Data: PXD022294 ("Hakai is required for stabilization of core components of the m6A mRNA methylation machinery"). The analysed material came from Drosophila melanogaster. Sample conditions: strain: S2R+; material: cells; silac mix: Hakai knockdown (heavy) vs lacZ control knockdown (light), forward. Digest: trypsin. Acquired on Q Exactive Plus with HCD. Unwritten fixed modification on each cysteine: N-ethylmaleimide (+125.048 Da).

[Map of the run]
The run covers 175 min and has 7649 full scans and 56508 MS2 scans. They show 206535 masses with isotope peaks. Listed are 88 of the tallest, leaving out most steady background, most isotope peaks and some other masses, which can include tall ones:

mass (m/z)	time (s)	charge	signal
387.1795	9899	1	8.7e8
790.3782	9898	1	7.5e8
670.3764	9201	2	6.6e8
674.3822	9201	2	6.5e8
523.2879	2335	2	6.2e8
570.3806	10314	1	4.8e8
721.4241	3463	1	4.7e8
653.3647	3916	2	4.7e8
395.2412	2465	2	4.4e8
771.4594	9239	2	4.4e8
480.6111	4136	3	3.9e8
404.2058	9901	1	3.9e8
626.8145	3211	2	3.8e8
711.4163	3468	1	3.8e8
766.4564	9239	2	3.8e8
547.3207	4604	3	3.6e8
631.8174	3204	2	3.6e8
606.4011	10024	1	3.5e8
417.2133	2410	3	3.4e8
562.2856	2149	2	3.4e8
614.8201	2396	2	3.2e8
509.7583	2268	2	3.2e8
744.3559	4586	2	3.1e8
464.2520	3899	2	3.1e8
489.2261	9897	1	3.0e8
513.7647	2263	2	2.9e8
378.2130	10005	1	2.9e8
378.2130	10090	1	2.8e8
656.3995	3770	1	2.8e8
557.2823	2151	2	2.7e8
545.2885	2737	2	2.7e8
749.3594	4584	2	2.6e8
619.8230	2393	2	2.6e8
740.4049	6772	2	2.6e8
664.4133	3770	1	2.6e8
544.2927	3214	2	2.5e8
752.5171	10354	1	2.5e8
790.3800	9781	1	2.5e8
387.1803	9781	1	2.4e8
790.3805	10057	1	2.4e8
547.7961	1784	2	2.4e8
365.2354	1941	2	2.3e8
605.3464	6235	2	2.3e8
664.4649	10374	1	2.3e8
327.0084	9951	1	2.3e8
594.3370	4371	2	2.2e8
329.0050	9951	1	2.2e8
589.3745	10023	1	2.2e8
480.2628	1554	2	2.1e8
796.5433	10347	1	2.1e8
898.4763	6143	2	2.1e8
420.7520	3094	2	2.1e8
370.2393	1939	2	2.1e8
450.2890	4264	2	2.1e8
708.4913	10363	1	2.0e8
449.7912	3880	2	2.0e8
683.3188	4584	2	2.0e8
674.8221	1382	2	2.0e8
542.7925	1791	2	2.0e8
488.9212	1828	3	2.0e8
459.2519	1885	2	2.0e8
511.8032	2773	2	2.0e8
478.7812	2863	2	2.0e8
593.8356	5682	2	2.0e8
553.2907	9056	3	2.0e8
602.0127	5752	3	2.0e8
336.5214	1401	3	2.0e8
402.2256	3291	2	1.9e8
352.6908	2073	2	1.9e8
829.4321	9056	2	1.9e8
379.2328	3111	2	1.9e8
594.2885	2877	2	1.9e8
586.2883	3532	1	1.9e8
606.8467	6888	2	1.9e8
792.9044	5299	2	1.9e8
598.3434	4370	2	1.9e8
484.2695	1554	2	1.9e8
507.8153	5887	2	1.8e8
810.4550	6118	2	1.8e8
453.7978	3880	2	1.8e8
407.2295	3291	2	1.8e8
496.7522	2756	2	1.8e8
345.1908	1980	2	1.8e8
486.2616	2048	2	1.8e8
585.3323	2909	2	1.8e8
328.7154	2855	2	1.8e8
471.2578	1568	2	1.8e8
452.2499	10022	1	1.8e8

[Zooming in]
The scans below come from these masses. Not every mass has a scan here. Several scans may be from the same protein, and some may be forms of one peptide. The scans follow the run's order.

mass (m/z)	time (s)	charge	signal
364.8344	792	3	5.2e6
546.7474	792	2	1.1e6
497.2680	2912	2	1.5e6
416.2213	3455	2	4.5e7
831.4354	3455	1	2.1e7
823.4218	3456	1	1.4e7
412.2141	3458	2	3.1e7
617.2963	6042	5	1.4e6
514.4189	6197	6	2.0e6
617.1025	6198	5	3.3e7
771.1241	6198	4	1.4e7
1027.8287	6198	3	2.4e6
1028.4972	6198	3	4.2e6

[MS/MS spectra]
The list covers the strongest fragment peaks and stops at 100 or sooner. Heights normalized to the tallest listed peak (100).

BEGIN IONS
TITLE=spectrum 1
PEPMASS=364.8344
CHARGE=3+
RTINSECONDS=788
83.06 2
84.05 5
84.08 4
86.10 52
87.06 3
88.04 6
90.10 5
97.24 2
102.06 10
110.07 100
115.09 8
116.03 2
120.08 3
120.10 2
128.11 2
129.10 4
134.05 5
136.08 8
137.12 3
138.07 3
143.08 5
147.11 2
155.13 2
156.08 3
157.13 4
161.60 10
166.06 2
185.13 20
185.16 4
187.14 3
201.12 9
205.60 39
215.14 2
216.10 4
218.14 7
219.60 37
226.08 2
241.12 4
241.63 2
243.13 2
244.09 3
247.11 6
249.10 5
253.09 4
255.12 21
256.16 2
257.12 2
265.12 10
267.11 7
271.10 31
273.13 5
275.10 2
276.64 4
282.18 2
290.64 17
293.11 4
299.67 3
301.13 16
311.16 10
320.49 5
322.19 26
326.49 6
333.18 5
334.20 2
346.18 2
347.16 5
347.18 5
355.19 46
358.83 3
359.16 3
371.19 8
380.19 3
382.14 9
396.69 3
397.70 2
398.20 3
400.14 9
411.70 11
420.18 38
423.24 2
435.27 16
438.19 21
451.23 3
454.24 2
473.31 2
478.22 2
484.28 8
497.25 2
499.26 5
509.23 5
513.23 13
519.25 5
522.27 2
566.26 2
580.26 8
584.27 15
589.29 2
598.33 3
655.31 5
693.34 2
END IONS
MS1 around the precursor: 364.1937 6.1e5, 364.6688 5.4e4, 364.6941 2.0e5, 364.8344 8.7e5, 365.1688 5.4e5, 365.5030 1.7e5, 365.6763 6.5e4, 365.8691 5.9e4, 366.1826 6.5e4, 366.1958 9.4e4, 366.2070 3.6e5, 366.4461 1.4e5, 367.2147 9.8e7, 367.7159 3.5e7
Shortlist:
  HYHAAIEHD | high
Source protein: Stress-induced-phosphoprotein 1 (Stip1, Q9VPN5)
Matched peaks:
imm. E-H2O 84.05
imm. L/I 86.10
imm. D 88.04
imm. E 102.06
imm. H 110.07
internal-AA-CO 115.09
y1-H2O 116.03
y1 134.05
imm. Y 136.08
internal-AA 143.08
internal-AI-CO 157.13
internal-AI 185.13
internal-IE-CO 215.14
b3 2+ 219.60
internal-IE 243.13
internal-EH-H2O 249.10
y2-H2O 253.09
b4 2+ 255.12
internal-AAI 256.16
y4 2+ 257.12
internal-EH 267.11
y2 271.10
a2 273.13
b5 2+ 290.64
b2 301.13
b6 2+ 347.18
precursor-H2O 3+ 358.83
precursor-H2O 3+ isotope 359.16
internal-IEH 380.19
y3-H2O 382.14
y7 2+ 396.69
y3 400.14
b7 2+ 411.70
b3-H2O 420.18
b3 438.19
internal-AIEH 451.23
y8 2+ 478.22
b4 509.23
y4 513.23
y5-H2O 566.26
b5 580.26
y5 584.27
y6 655.31
b6 693.34

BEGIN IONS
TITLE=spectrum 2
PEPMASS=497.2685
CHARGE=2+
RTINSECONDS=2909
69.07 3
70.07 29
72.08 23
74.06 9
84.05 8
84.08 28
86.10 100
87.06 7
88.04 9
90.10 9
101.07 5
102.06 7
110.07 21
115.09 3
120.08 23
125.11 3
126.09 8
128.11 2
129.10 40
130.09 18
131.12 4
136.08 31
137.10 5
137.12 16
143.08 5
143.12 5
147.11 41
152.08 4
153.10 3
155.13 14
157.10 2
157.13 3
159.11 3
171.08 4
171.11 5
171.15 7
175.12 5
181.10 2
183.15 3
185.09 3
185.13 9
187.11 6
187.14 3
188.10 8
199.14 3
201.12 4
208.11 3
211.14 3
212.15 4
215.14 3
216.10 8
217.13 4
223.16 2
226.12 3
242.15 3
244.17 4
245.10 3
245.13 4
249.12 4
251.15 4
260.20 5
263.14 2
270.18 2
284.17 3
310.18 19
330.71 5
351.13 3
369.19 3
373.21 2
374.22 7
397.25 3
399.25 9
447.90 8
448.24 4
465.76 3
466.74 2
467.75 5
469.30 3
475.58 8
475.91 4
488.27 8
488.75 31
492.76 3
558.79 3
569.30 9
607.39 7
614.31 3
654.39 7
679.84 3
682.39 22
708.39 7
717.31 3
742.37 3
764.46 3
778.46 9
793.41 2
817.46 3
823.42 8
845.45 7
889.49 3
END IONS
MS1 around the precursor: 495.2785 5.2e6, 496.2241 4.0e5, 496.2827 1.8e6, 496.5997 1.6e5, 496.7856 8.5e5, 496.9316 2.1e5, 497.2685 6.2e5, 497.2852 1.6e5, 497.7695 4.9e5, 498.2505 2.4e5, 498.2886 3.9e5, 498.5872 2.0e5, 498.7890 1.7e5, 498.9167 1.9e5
Shortlist:
  [+42.0106]-KDFETALK | very low
Source protein: Stress-induced-phosphoprotein 1 (Stip1, Q9VPN5), if the peptide is right
Matched peaks:
imm. T 74.06
imm. E-H2O 84.05
imm. K-NH3 84.08
imm. L/I 86.10
imm. D 88.04
imm. E 102.06
imm. F 120.08
y1-H2O 129.10
y1-NH3 130.09
a1 143.12
y1 147.11
b1 171.11
y2 260.20
precursor-NH3 2+ 488.75
y6 708.39
b6-NH3 717.31
y7 823.42

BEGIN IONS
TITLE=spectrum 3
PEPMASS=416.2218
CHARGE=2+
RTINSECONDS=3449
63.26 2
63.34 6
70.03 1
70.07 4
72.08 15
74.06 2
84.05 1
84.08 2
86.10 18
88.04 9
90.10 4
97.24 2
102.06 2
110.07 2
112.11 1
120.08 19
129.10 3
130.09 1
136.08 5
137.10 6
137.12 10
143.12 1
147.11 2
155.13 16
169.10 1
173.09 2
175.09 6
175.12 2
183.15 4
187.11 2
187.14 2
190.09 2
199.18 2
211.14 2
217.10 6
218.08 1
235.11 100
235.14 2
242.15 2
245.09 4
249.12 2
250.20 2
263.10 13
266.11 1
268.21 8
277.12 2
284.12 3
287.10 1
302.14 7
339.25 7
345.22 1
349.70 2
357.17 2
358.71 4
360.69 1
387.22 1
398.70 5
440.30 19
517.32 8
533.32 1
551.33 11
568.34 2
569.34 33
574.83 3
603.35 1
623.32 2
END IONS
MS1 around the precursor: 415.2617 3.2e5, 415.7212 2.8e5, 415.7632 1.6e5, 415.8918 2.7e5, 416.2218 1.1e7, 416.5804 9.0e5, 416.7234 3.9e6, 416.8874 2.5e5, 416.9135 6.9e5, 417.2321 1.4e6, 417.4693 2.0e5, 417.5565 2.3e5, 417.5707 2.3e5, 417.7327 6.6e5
Shortlist:
  DFETALK[+8.0142] | high
Source protein: Stress-induced-phosphoprotein 1 (Stip1, Q9VPN5)
Matched peaks:
imm. T 74.06
imm. E-H2O 84.05
imm. L/I 86.10
a1 88.04
imm. E 102.06
imm. F 120.08
y1-H2O 137.12
y1 155.13
internal-TA 173.09
a2 235.11
b2-H2O 245.09
internal-FE-CO 249.12
y2-H2O 250.20
b2 263.10
y2 268.21
internal-FE 277.12
internal-ETA-H2O 284.12
internal-ETA 302.14
y3 339.25
y6-H2O 2+ 349.70
y6 2+ 358.71
y4 440.30
y5-H2O 551.33
y5 569.34

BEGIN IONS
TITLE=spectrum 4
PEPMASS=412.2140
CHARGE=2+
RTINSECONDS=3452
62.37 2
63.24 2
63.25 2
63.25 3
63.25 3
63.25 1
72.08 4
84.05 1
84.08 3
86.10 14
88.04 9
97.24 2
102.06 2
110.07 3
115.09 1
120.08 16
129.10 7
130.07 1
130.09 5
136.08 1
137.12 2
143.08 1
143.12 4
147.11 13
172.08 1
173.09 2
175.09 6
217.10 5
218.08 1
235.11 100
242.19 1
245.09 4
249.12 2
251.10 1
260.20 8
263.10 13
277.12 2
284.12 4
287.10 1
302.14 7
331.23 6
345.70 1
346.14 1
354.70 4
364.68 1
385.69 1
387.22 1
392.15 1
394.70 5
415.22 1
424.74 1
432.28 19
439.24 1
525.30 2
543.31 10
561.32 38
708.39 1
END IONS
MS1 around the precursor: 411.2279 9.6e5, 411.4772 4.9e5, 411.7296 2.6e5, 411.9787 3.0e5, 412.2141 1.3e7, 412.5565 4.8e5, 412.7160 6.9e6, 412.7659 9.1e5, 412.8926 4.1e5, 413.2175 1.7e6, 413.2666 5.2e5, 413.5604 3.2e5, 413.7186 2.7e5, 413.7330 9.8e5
Relative to scan 3, the neutral mass is about 8.02 Da lighter. The peaks in common include scan 3's b2. Moved by the same mass: that scan's y1 to 147.11, y2 to 260.20, y3 to 331.23, y4 to 432.28, y5 to 561.32.
Shortlist:
  DFETALK | high
Source protein: Stress-induced-phosphoprotein 1 (Stip1, Q9VPN5)
Matched peaks:
imm. E-H2O 84.05
imm. K-NH3 84.08
imm. L/I 86.10
a1 88.04
imm. E 102.06
imm. F 120.08
y1-H2O 129.10
y1-NH3 130.09
y1 147.11
internal-TA 173.09
a2 235.11
y2-H2O 242.19
b2-H2O 245.09
internal-FE-CO 249.12
y2 260.20
b2 263.10
internal-FE 277.12
internal-ETA-H2O 284.12
internal-ETA 302.14
y3 331.23
y6-H2O 2+ 345.70
y6 2+ 354.70
b3 392.15
internal-ETAL 415.22
y4 432.28
y5-H2O 543.31
y5 561.32
y6 708.39

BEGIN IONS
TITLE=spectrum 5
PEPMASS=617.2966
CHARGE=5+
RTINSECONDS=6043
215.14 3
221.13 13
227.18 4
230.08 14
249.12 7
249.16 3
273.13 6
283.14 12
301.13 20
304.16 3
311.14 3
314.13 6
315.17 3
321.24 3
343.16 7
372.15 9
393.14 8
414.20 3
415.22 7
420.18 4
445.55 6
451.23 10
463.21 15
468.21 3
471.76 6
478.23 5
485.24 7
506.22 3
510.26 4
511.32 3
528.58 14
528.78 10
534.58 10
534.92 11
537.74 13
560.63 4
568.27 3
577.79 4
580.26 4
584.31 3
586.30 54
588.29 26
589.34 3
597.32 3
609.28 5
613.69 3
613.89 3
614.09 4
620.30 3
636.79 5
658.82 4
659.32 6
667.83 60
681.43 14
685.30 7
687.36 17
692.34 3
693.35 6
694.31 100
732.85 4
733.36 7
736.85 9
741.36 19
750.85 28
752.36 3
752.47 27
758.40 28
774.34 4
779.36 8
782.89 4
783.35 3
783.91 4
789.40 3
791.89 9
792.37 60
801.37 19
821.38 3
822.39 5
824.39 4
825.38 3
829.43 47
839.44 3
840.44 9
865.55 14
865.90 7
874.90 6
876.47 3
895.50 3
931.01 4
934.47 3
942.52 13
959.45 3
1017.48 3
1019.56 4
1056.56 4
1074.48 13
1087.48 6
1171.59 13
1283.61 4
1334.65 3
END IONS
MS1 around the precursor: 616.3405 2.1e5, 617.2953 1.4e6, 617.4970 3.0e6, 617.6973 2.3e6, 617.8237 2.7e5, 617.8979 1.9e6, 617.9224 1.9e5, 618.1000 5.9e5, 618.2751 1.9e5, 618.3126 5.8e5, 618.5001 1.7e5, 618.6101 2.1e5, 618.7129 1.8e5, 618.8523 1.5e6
Compared with scan 1, this peptide measures about 1989.97 Da heavier. The peaks in common include that scan's b2, b5 and b6.
Shortlist:
  HYHAAIEHDPTDITFYN[+0.9840]NIAAVHFER | high
Source protein: Stress-induced-phosphoprotein 1 (Stip1, Q9VPN5)
Matched peaks:
internal-IT 215.14
internal-TF-CO 221.13
internal-N[+0.9840]N 230.08
internal-TF 249.12
a2 273.13
internal-FY-CO 283.14
b2 301.13
y2 304.16
internal-FY 311.14
internal-DPT 314.13
internal-N[+0.9840]NI 343.16
internal-YN[+0.9840]N 393.14
internal-N[+0.9840]NIA 414.20
y7 2+ 415.22
b3-H2O 420.18
y11 3+ 445.55
y3 451.23
b12 3+ 463.21
y8 2+ 471.76
internal-YN[+0.9840]NI 506.22
y9 2+ 528.78
b14 3+ 534.58
b14 3+ isotope 534.92
b9 2+ 537.74
y10-NH3 2+ 577.79
b5 580.26
y10 2+ 586.30
y4 588.29
precursor-H2O 5+ 613.69
precursor-NH3 5+ 613.89
precursor-NH3 5+ isotope 614.09
b11 2+ 636.79
y11-H2O 2+ 658.82
y11-NH3 2+ 659.32
y11 2+ 667.83
b12-H2O 2+ 685.30
y5 687.36
b6 693.35
b12 2+ 694.31
y12-NH3 2+ 732.85
y12-NH3 2+ isotope 733.36
y12 2+ 741.36
b13 2+ 750.85
y6 758.40
y13 2+ 791.89
b14-H2O 2+ 792.37
b14 2+ 801.37
b7 822.39
y7 829.43
b15-H2O 2+ 865.90
b15 2+ 874.90
y8 942.52
b8 959.45
y9 1056.56
b9 1074.48
y10 1171.59
y11 1334.65

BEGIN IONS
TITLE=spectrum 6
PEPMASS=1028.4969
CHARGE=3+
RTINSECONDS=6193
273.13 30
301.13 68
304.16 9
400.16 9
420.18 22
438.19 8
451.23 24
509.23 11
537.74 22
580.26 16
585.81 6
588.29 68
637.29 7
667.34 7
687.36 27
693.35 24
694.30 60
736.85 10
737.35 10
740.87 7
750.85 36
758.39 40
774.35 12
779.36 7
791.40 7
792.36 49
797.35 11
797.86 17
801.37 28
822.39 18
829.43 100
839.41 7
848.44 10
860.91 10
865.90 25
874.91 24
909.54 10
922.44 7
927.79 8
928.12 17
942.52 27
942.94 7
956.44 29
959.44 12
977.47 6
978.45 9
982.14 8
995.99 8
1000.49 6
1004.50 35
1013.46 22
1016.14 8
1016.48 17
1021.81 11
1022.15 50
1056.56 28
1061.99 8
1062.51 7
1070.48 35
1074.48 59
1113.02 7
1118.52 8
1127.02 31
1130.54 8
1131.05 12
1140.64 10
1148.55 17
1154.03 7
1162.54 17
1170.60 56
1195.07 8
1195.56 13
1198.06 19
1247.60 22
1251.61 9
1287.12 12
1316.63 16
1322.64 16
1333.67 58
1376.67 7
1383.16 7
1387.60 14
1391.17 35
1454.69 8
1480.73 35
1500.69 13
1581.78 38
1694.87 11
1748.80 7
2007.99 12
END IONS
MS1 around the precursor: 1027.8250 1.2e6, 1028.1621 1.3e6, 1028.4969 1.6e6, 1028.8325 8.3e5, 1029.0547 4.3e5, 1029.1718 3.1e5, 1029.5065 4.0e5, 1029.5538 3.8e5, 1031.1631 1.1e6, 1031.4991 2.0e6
Shortlist:
  HYHAAIEHDPTDITFYNNIAAVHFER via the M+2 peak | high
Source protein: Stress-induced-phosphoprotein 1 (Stip1, Q9VPN5)
Matched peaks:
a2 273.13
b2 301.13
y2 304.16
b3-H2O 420.18
b3 438.19
y3 451.23
b4 509.23
b9 2+ 537.74
b5 580.26
y10 2+ 585.81
y4 588.29
y11 2+ 667.34
y5 687.36
b6 693.35
b12 2+ 694.30
y12 2+ 740.87
b13 2+ 750.85
y6 758.39
y13 2+ 791.40
b14-H2O 2+ 792.36
b14 2+ 801.37
b7 822.39
y7 829.43
b15-H2O 2+ 865.90
b15 2+ 874.91
y24 3+ 927.79
y24 3+ isotope 928.12
y8 942.52
b16 2+ 956.44
b8 959.44
y25 3+ 982.14
y17-NH3 2+ 995.99
y17 2+ 1004.50
b17 2+ 1013.46
precursor-H2O 3+ 1021.81
precursor-NH3 3+ 1022.15
y9 1056.56
b18 2+ 1070.48
b9 1074.48
b19-NH3 2+ 1118.52
b19 2+ 1127.02
y19 2+ 1130.54
y19 2+ isotope 1131.05
b20-NH3 2+ 1154.03
b20 2+ 1162.54
y10 1170.60
y20 2+ 1195.07
y20 2+ isotope 1195.56
b21 2+ 1198.06
b22 2+ 1247.60
y21 2+ 1251.61
y22 2+ 1287.12
y11-NH3 1316.63
y23 2+ 1322.64
y11 1333.67
b12 1387.60
y24 2+ 1391.17
y12 1480.73
b13 1500.69
y13 1581.78
y14 1694.87
b15 1748.80
y17 2007.99

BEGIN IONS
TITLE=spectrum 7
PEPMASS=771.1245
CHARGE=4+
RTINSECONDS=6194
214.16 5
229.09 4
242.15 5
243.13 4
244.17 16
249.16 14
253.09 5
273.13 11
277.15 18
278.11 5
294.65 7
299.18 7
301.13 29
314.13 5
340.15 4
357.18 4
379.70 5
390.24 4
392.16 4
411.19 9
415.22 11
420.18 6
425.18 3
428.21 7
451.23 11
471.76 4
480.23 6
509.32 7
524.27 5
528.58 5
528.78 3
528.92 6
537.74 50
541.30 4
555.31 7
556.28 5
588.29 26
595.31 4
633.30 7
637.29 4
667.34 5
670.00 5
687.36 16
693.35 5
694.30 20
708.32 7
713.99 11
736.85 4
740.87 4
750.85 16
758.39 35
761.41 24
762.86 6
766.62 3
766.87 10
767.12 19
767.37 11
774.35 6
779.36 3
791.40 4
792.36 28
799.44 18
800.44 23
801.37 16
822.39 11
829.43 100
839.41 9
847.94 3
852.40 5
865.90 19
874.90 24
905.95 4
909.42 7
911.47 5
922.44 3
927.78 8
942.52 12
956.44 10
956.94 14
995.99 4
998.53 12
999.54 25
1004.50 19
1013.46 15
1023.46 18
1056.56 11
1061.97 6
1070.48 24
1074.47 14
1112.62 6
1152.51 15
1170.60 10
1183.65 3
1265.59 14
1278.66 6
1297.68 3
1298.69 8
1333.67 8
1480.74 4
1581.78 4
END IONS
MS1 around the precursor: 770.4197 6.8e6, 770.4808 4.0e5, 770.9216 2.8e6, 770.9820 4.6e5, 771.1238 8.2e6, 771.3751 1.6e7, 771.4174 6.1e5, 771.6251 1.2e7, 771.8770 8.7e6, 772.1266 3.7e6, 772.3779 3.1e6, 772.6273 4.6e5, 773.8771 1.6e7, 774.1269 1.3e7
Against scan 5, this peptide measures about 0.98 Da lighter. Shared peaks include that scan's y5, y6, y7, y7 2+, y8, y8 2+, y9 and y9 2+. Shifted by that mass, divided by the ion's charge: that scan's y10 to 1170.60, y11 to 1333.67, y11 2+ to 667.34, y12 2+ to 740.87, y13 2+ to 791.40.
Shortlist:
  HYHAAIEHDPTDITFYNNIAAVHFER | high
Source protein: Stress-induced-phosphoprotein 1 (Stip1, Q9VPN5)
Matched peaks:
internal-NN 229.09
internal-IE 243.13
internal-HD 253.09
a2 273.13
internal-YN 278.11
y4 2+ 294.65
b2 301.13
internal-DPT 314.13
y6 2+ 379.70
internal-YNN 392.16
y7 2+ 415.22
b3-H2O 420.18
internal-FYN 425.18
y3 451.23
y8 2+ 471.76
b8 2+ 480.23
y9 2+ 528.78
b9 2+ 537.74
y4 588.29
y11 2+ 667.34
y17 3+ 670.00
y5 687.36
b6 693.35
b12 2+ 694.30
b18 3+ 713.99
y12 2+ 740.87
b13 2+ 750.85
y6 758.39
precursor-H2O 4+ 766.62
precursor-NH3 4+ 766.87
precursor-NH3 4+ isotope 767.12
precursor-NH3 4+ 2nd isotope 767.37
y13 2+ 791.40
b14-H2O 2+ 792.36
b14 2+ 801.37
b7 822.39
y7 829.43
y14 2+ 847.94
b15-H2O 2+ 865.90
b15 2+ 874.90
y24 3+ 927.78
y8 942.52
b16 2+ 956.44
b16 2+ isotope 956.94
y17-NH3 2+ 995.99
y17 2+ 1004.50
b17 2+ 1013.46
y9 1056.56
b18-NH3 2+ 1061.97
b18 2+ 1070.48
b9 1074.47
y10 1170.60
y11 1333.67
y12 1480.74
y13 1581.78
Looks chimeric with: QLDAIAQPFPVDPK, charge 2, m/z 769.92; its peaks: b2 242.15, y2 244.17, b3 357.18, b4 428.21, b5 541.30, y5 555.31, y7 799.44, y9 998.53, y12 1297.68

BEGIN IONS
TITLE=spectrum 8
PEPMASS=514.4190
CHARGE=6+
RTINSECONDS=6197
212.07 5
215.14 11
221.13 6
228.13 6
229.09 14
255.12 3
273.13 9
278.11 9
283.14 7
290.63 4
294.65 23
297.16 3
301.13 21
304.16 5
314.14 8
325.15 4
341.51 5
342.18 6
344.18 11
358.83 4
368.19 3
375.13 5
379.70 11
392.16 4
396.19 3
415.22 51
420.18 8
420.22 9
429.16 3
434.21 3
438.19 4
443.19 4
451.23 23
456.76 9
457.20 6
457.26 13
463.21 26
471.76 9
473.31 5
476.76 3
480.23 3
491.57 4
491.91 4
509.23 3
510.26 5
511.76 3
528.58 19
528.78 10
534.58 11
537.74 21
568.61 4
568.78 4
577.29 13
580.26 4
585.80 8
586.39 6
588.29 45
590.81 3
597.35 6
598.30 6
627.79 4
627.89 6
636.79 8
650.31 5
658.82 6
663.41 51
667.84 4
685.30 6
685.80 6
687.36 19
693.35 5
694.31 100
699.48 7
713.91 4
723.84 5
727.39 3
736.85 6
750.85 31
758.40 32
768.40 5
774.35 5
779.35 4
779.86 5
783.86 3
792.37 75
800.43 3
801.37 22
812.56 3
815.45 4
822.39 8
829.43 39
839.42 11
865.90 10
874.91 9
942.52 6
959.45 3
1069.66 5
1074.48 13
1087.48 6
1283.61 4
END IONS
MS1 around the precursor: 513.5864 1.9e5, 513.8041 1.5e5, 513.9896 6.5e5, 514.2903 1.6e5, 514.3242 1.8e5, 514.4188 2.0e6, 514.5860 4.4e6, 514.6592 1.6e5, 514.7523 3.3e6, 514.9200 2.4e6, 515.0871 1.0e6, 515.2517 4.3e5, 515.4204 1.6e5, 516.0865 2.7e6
The same neutral mass as scan 7, at another charge and at about the same time. The peaks in common include scan 7's y5, y6, y6 2+, y7, y7 2+, y8, y8 2+ and y9 2+.
Shortlist:
  HYHAAIEHDPTDITFYNNIAAVHFER | high
Source protein: Stress-induced-phosphoprotein 1 (Stip1, Q9VPN5)
Matched peaks:
internal-NI 228.13
internal-NN 229.09
b4 2+ 255.12
a2 273.13
internal-YN 278.11
b5 2+ 290.63
y4 2+ 294.65
b2 301.13
y2 304.16
internal-DPT 314.14
internal-NNI 342.18
y5 2+ 344.18
b9 3+ 358.83
y6 2+ 379.70
internal-YNN 392.16
y7 2+ 415.22
b3-H2O 420.18
internal-DPTD 429.16
b3 438.19
y3 451.23
b12 3+ 463.21
y8 2+ 471.76
b8 2+ 480.23
y25 6+ 491.57
b4 509.23
y9 2+ 528.78
b14 3+ 534.58
b9 2+ 537.74
y10-NH3 2+ 577.29
b5 580.26
y10 2+ 585.80
y4 588.29
b11-H2O 2+ 627.79
b11 2+ 636.79
y11-NH3 2+ 658.82
b12-H2O 2+ 685.30
b12-H2O 2+ isotope 685.80
y5 687.36
b6 693.35
b12 2+ 694.31
b13 2+ 750.85
y6 758.40
b14-H2O 2+ 792.37
b14 2+ 801.37
b7 822.39
y7 829.43
y14-NH3 2+ 839.42
b15-H2O 2+ 865.90
b15 2+ 874.91
y8 942.52
b8 959.45
b9 1074.48
Looks chimeric with: TIAGKEQLLIAAIAK, charge 3, m/z 513.99; its peaks: b2 215.14, y5 473.31, y6 586.39, y7 699.48, y8 812.56, y10 1069.66

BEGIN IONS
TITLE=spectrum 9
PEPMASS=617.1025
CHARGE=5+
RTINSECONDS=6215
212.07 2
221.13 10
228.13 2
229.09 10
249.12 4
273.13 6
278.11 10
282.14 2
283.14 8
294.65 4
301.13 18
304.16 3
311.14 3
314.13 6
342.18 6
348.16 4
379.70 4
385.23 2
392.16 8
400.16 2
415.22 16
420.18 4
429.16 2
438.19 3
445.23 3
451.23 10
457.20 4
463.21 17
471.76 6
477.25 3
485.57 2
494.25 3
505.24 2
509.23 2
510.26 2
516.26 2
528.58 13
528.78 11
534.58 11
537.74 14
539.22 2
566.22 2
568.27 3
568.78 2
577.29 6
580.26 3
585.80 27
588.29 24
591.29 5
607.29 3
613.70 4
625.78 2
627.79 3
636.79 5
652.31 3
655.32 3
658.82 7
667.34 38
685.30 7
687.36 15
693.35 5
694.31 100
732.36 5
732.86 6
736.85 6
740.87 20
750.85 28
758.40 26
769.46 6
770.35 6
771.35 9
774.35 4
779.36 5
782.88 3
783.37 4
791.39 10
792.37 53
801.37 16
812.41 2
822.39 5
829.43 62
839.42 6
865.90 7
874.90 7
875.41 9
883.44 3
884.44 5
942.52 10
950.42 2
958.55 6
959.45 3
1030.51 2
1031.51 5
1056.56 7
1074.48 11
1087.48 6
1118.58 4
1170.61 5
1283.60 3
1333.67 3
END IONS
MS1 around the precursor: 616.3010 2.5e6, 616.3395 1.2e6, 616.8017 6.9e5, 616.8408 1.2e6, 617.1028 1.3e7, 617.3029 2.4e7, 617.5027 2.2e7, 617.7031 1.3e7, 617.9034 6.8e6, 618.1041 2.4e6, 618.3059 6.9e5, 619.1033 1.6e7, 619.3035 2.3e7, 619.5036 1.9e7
Same neutral mass as scan 8, at another charge and at about the same time. Recurring here: that scan's y6, y6 2+, y7, y7 2+, y8, y8 2+, y9 2+ and y10 2+.
Shortlist:
  HYHAAIEHDPTDITFYNNIAAVHFER | high
Source protein: Stress-induced-phosphoprotein 1 (Stip1, Q9VPN5)
Matched peaks:
internal-TF-CO 221.13
internal-NI 228.13
internal-NN 229.09
internal-TF 249.12
a2 273.13
internal-YN 278.11
internal-FY-CO 283.14
y4 2+ 294.65
b2 301.13
y2 304.16
internal-FY 311.14
internal-DPT 314.13
internal-NNI 342.18
y6 2+ 379.70
internal-YNN 392.16
y7 2+ 415.22
b3-H2O 420.18
internal-DPTD 429.16
b3 438.19
y11 3+ 445.23
y3 451.23
b12 3+ 463.21
y8 2+ 471.76
y12 3+ 494.25
internal-YNNI 505.24
b4 509.23
y9 2+ 528.78
b14 3+ 534.58
b9 2+ 537.74
internal-FYNN 539.22
y10-NH3 2+ 577.29
b5 580.26
y10 2+ 585.80
y4 588.29
precursor-NH3 5+ 613.70
b11-H2O 2+ 627.79
b11 2+ 636.79
y11-NH3 2+ 658.82
y11 2+ 667.34
b12-H2O 2+ 685.30
y5 687.36
b6 693.35
b12 2+ 694.31
y12-NH3 2+ 732.36
y12-NH3 2+ isotope 732.86
y12 2+ 740.87
b13 2+ 750.85
y6 758.40
y13-NH3 2+ 782.88
y13 2+ 791.39
b14-H2O 2+ 792.37
b14 2+ 801.37
y7-NH3 812.41
b7 822.39
y7 829.43
y14-NH3 2+ 839.42
b15-H2O 2+ 865.90
b15 2+ 874.90
b15 2+ isotope 875.41
y8 942.52
b8 959.45
y9 1056.56
b9 1074.48
y10 1170.61
y11 1333.67

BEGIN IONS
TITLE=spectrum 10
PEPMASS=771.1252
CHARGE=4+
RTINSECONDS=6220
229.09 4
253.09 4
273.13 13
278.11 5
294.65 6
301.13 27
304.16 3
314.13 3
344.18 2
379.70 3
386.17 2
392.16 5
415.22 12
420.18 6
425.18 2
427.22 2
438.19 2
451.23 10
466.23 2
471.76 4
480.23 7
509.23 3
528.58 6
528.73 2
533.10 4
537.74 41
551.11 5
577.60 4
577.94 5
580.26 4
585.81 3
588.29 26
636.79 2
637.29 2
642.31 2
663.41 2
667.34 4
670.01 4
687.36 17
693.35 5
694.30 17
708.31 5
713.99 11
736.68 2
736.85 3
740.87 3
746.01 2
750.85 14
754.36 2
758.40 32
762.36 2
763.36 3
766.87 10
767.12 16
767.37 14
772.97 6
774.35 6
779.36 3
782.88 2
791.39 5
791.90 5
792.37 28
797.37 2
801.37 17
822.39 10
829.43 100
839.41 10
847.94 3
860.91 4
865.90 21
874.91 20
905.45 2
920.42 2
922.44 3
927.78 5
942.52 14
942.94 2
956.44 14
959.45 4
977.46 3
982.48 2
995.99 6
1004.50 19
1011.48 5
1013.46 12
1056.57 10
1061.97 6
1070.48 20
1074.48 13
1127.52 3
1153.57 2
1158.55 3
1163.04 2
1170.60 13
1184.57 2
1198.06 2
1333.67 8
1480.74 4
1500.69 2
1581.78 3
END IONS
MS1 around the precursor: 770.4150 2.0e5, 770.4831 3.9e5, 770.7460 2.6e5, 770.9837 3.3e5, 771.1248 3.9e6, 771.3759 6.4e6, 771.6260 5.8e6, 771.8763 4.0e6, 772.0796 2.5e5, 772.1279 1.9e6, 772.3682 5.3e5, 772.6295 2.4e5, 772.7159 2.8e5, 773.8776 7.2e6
Same neutral mass as scan 8, in a different charge state and at about the same time. Shared peaks include scan 8's y5 2+, y6, y6 2+, y7, y7 2+, y8, y8 2+ and y10 2+.
Shortlist:
  HYHAAIEHDPTDITFYNNIAAVHFER | high
Source protein: Stress-induced-phosphoprotein 1 (Stip1, Q9VPN5)
Matched peaks:
internal-NN 229.09
internal-HD 253.09
a2 273.13
internal-YN 278.11
y4 2+ 294.65
b2 301.13
y2 304.16
internal-DPT 314.13
y5 2+ 344.18
y6 2+ 379.70
internal-YNN 392.16
y7 2+ 415.22
b3-H2O 420.18
internal-FYN 425.18
internal-PTDI 427.22
b3 438.19
y3 451.23
y8 2+ 471.76
b8 2+ 480.23
b4 509.23
b9-H2O 2+ 528.73
b9 2+ 537.74
b5 580.26
y10 2+ 585.81
y4 588.29
b11 2+ 636.79
b11 2+ isotope 637.29
y11 2+ 667.34
y17 3+ 670.01
y5 687.36
b6 693.35
b12 2+ 694.30
b18 3+ 713.99
y12 2+ 740.87
b13 2+ 750.85
y6 758.40
precursor-NH3 4+ 766.87
precursor-NH3 4+ isotope 767.12
precursor-NH3 4+ 2nd isotope 767.37
y13-NH3 2+ 782.88
y13 2+ 791.39
y13 2+ isotope 791.90
b14-H2O 2+ 792.37
b14 2+ 801.37
b7 822.39
y7 829.43
y14 2+ 847.94
b15-H2O 2+ 865.90
b15 2+ 874.91
y15 2+ 905.45
y24 3+ 927.78
y8 942.52
b16 2+ 956.44
b8 959.45
y17-NH3 2+ 995.99
y17 2+ 1004.50
b17 2+ 1013.46
y9 1056.57
b18-NH3 2+ 1061.97
b18 2+ 1070.48
b9 1074.48
y10-NH3 1153.57
y10 1170.60
b21 2+ 1198.06
y11 1333.67
y12 1480.74
b13 1500.69
y13 1581.78

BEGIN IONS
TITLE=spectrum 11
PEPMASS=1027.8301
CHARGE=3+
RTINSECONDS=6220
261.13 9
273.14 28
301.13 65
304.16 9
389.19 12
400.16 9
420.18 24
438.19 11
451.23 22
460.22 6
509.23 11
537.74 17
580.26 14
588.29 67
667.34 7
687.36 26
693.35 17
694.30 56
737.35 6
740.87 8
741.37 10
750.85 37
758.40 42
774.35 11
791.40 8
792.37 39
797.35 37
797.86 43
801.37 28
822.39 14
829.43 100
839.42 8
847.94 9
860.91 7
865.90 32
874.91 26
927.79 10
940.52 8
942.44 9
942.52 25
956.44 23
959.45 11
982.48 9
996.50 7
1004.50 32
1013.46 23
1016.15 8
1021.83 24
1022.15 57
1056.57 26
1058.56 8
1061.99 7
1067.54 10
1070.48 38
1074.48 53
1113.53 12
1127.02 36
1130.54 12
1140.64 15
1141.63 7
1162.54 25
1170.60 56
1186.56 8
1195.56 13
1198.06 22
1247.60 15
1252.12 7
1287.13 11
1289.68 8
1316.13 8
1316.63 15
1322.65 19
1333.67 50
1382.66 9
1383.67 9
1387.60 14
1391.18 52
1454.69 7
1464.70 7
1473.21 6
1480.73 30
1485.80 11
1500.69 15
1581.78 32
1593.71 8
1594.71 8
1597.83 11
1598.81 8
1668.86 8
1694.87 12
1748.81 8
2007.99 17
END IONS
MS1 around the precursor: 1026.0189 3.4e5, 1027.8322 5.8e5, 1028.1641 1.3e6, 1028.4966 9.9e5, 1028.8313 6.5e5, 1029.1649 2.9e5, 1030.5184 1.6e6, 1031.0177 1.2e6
The same neutral mass as scan 7, at another charge and at about the same time. Shared peaks include that scan's y11 2+, y12, y12 2+, y13, y13 2+, y14 2+, y17 2+ and y24 3+.
Shortlist:
  HYHAAIEHDPTDITFYNNIAAVHFER | high
Source protein: Stress-induced-phosphoprotein 1 (Stip1, Q9VPN5)
Matched peaks:
a2 273.14
b2 301.13
y2 304.16
b3-H2O 420.18
b3 438.19
y3 451.23
b4 509.23
b9 2+ 537.74
b5 580.26
y4 588.29
y11 2+ 667.34
y5 687.36
b6 693.35
b12 2+ 694.30
y12 2+ 740.87
y6-NH3 741.37
b13 2+ 750.85
y6 758.40
y13 2+ 791.40
b14-H2O 2+ 792.37
b14 2+ 801.37
b7 822.39
y7 829.43
y14-NH3 2+ 839.42
y14 2+ 847.94
b15-H2O 2+ 865.90
b15 2+ 874.91
y24 3+ 927.79
y8 942.52
b16 2+ 956.44
b8 959.45
y17 2+ 1004.50
b17 2+ 1013.46
precursor-H2O 3+ 1021.83
precursor-NH3 3+ 1022.15
y9 1056.57
b18 2+ 1070.48
b9 1074.48
b19 2+ 1127.02
y19 2+ 1130.54
b20 2+ 1162.54
y10 1170.60
y20-NH3 2+ 1186.56
b21 2+ 1198.06
b22 2+ 1247.60
y22 2+ 1287.13
b23 2+ 1316.13
y11-NH3 1316.63
y23 2+ 1322.65
y11 1333.67
y24-NH3 2+ 1382.66
b12 1387.60
y24 2+ 1391.18
y12 1480.73
b13 1500.69
y13 1581.78
y14 1694.87
b15 1748.81
y17 2007.99

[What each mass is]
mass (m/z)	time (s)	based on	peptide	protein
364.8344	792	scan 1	HYHAAIEHD	Stip1
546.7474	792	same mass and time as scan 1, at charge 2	HYHAAIEHD	Stip1
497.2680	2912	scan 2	[+42.0106]-KDFETALK (only a guess)	Stip1, if the peptide is right
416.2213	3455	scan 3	DFETALK[+8.0142]	Stip1
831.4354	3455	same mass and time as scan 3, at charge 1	DFETALK[+8.0142]	Stip1
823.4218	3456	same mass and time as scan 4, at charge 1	DFETALK	Stip1
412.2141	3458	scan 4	DFETALK	Stip1
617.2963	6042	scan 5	HYHAAIEHDPTDITFYN[+0.9840]NIAAVHFER	Stip1
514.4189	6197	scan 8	HYHAAIEHDPTDITFYNNIAAVHFER	Stip1
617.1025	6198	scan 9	HYHAAIEHDPTDITFYNNIAAVHFER	Stip1
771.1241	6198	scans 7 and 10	HYHAAIEHDPTDITFYNNIAAVHFER	Stip1
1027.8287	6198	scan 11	HYHAAIEHDPTDITFYNNIAAVHFER	Stip1
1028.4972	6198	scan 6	HYHAAIEHDPTDITFYNNIAAVHFER via the M+2 peak	Stip1

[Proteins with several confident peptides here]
- Scans 1, 3, 4, 5, 6, 7, 8, 9, 10 and 11: 3 peptides of Stress-induced-phosphoprotein 1 (Stip1, Q9VPN5). These scans cover residues 190-222 of its 490 residues. Scan 2 may belong here too.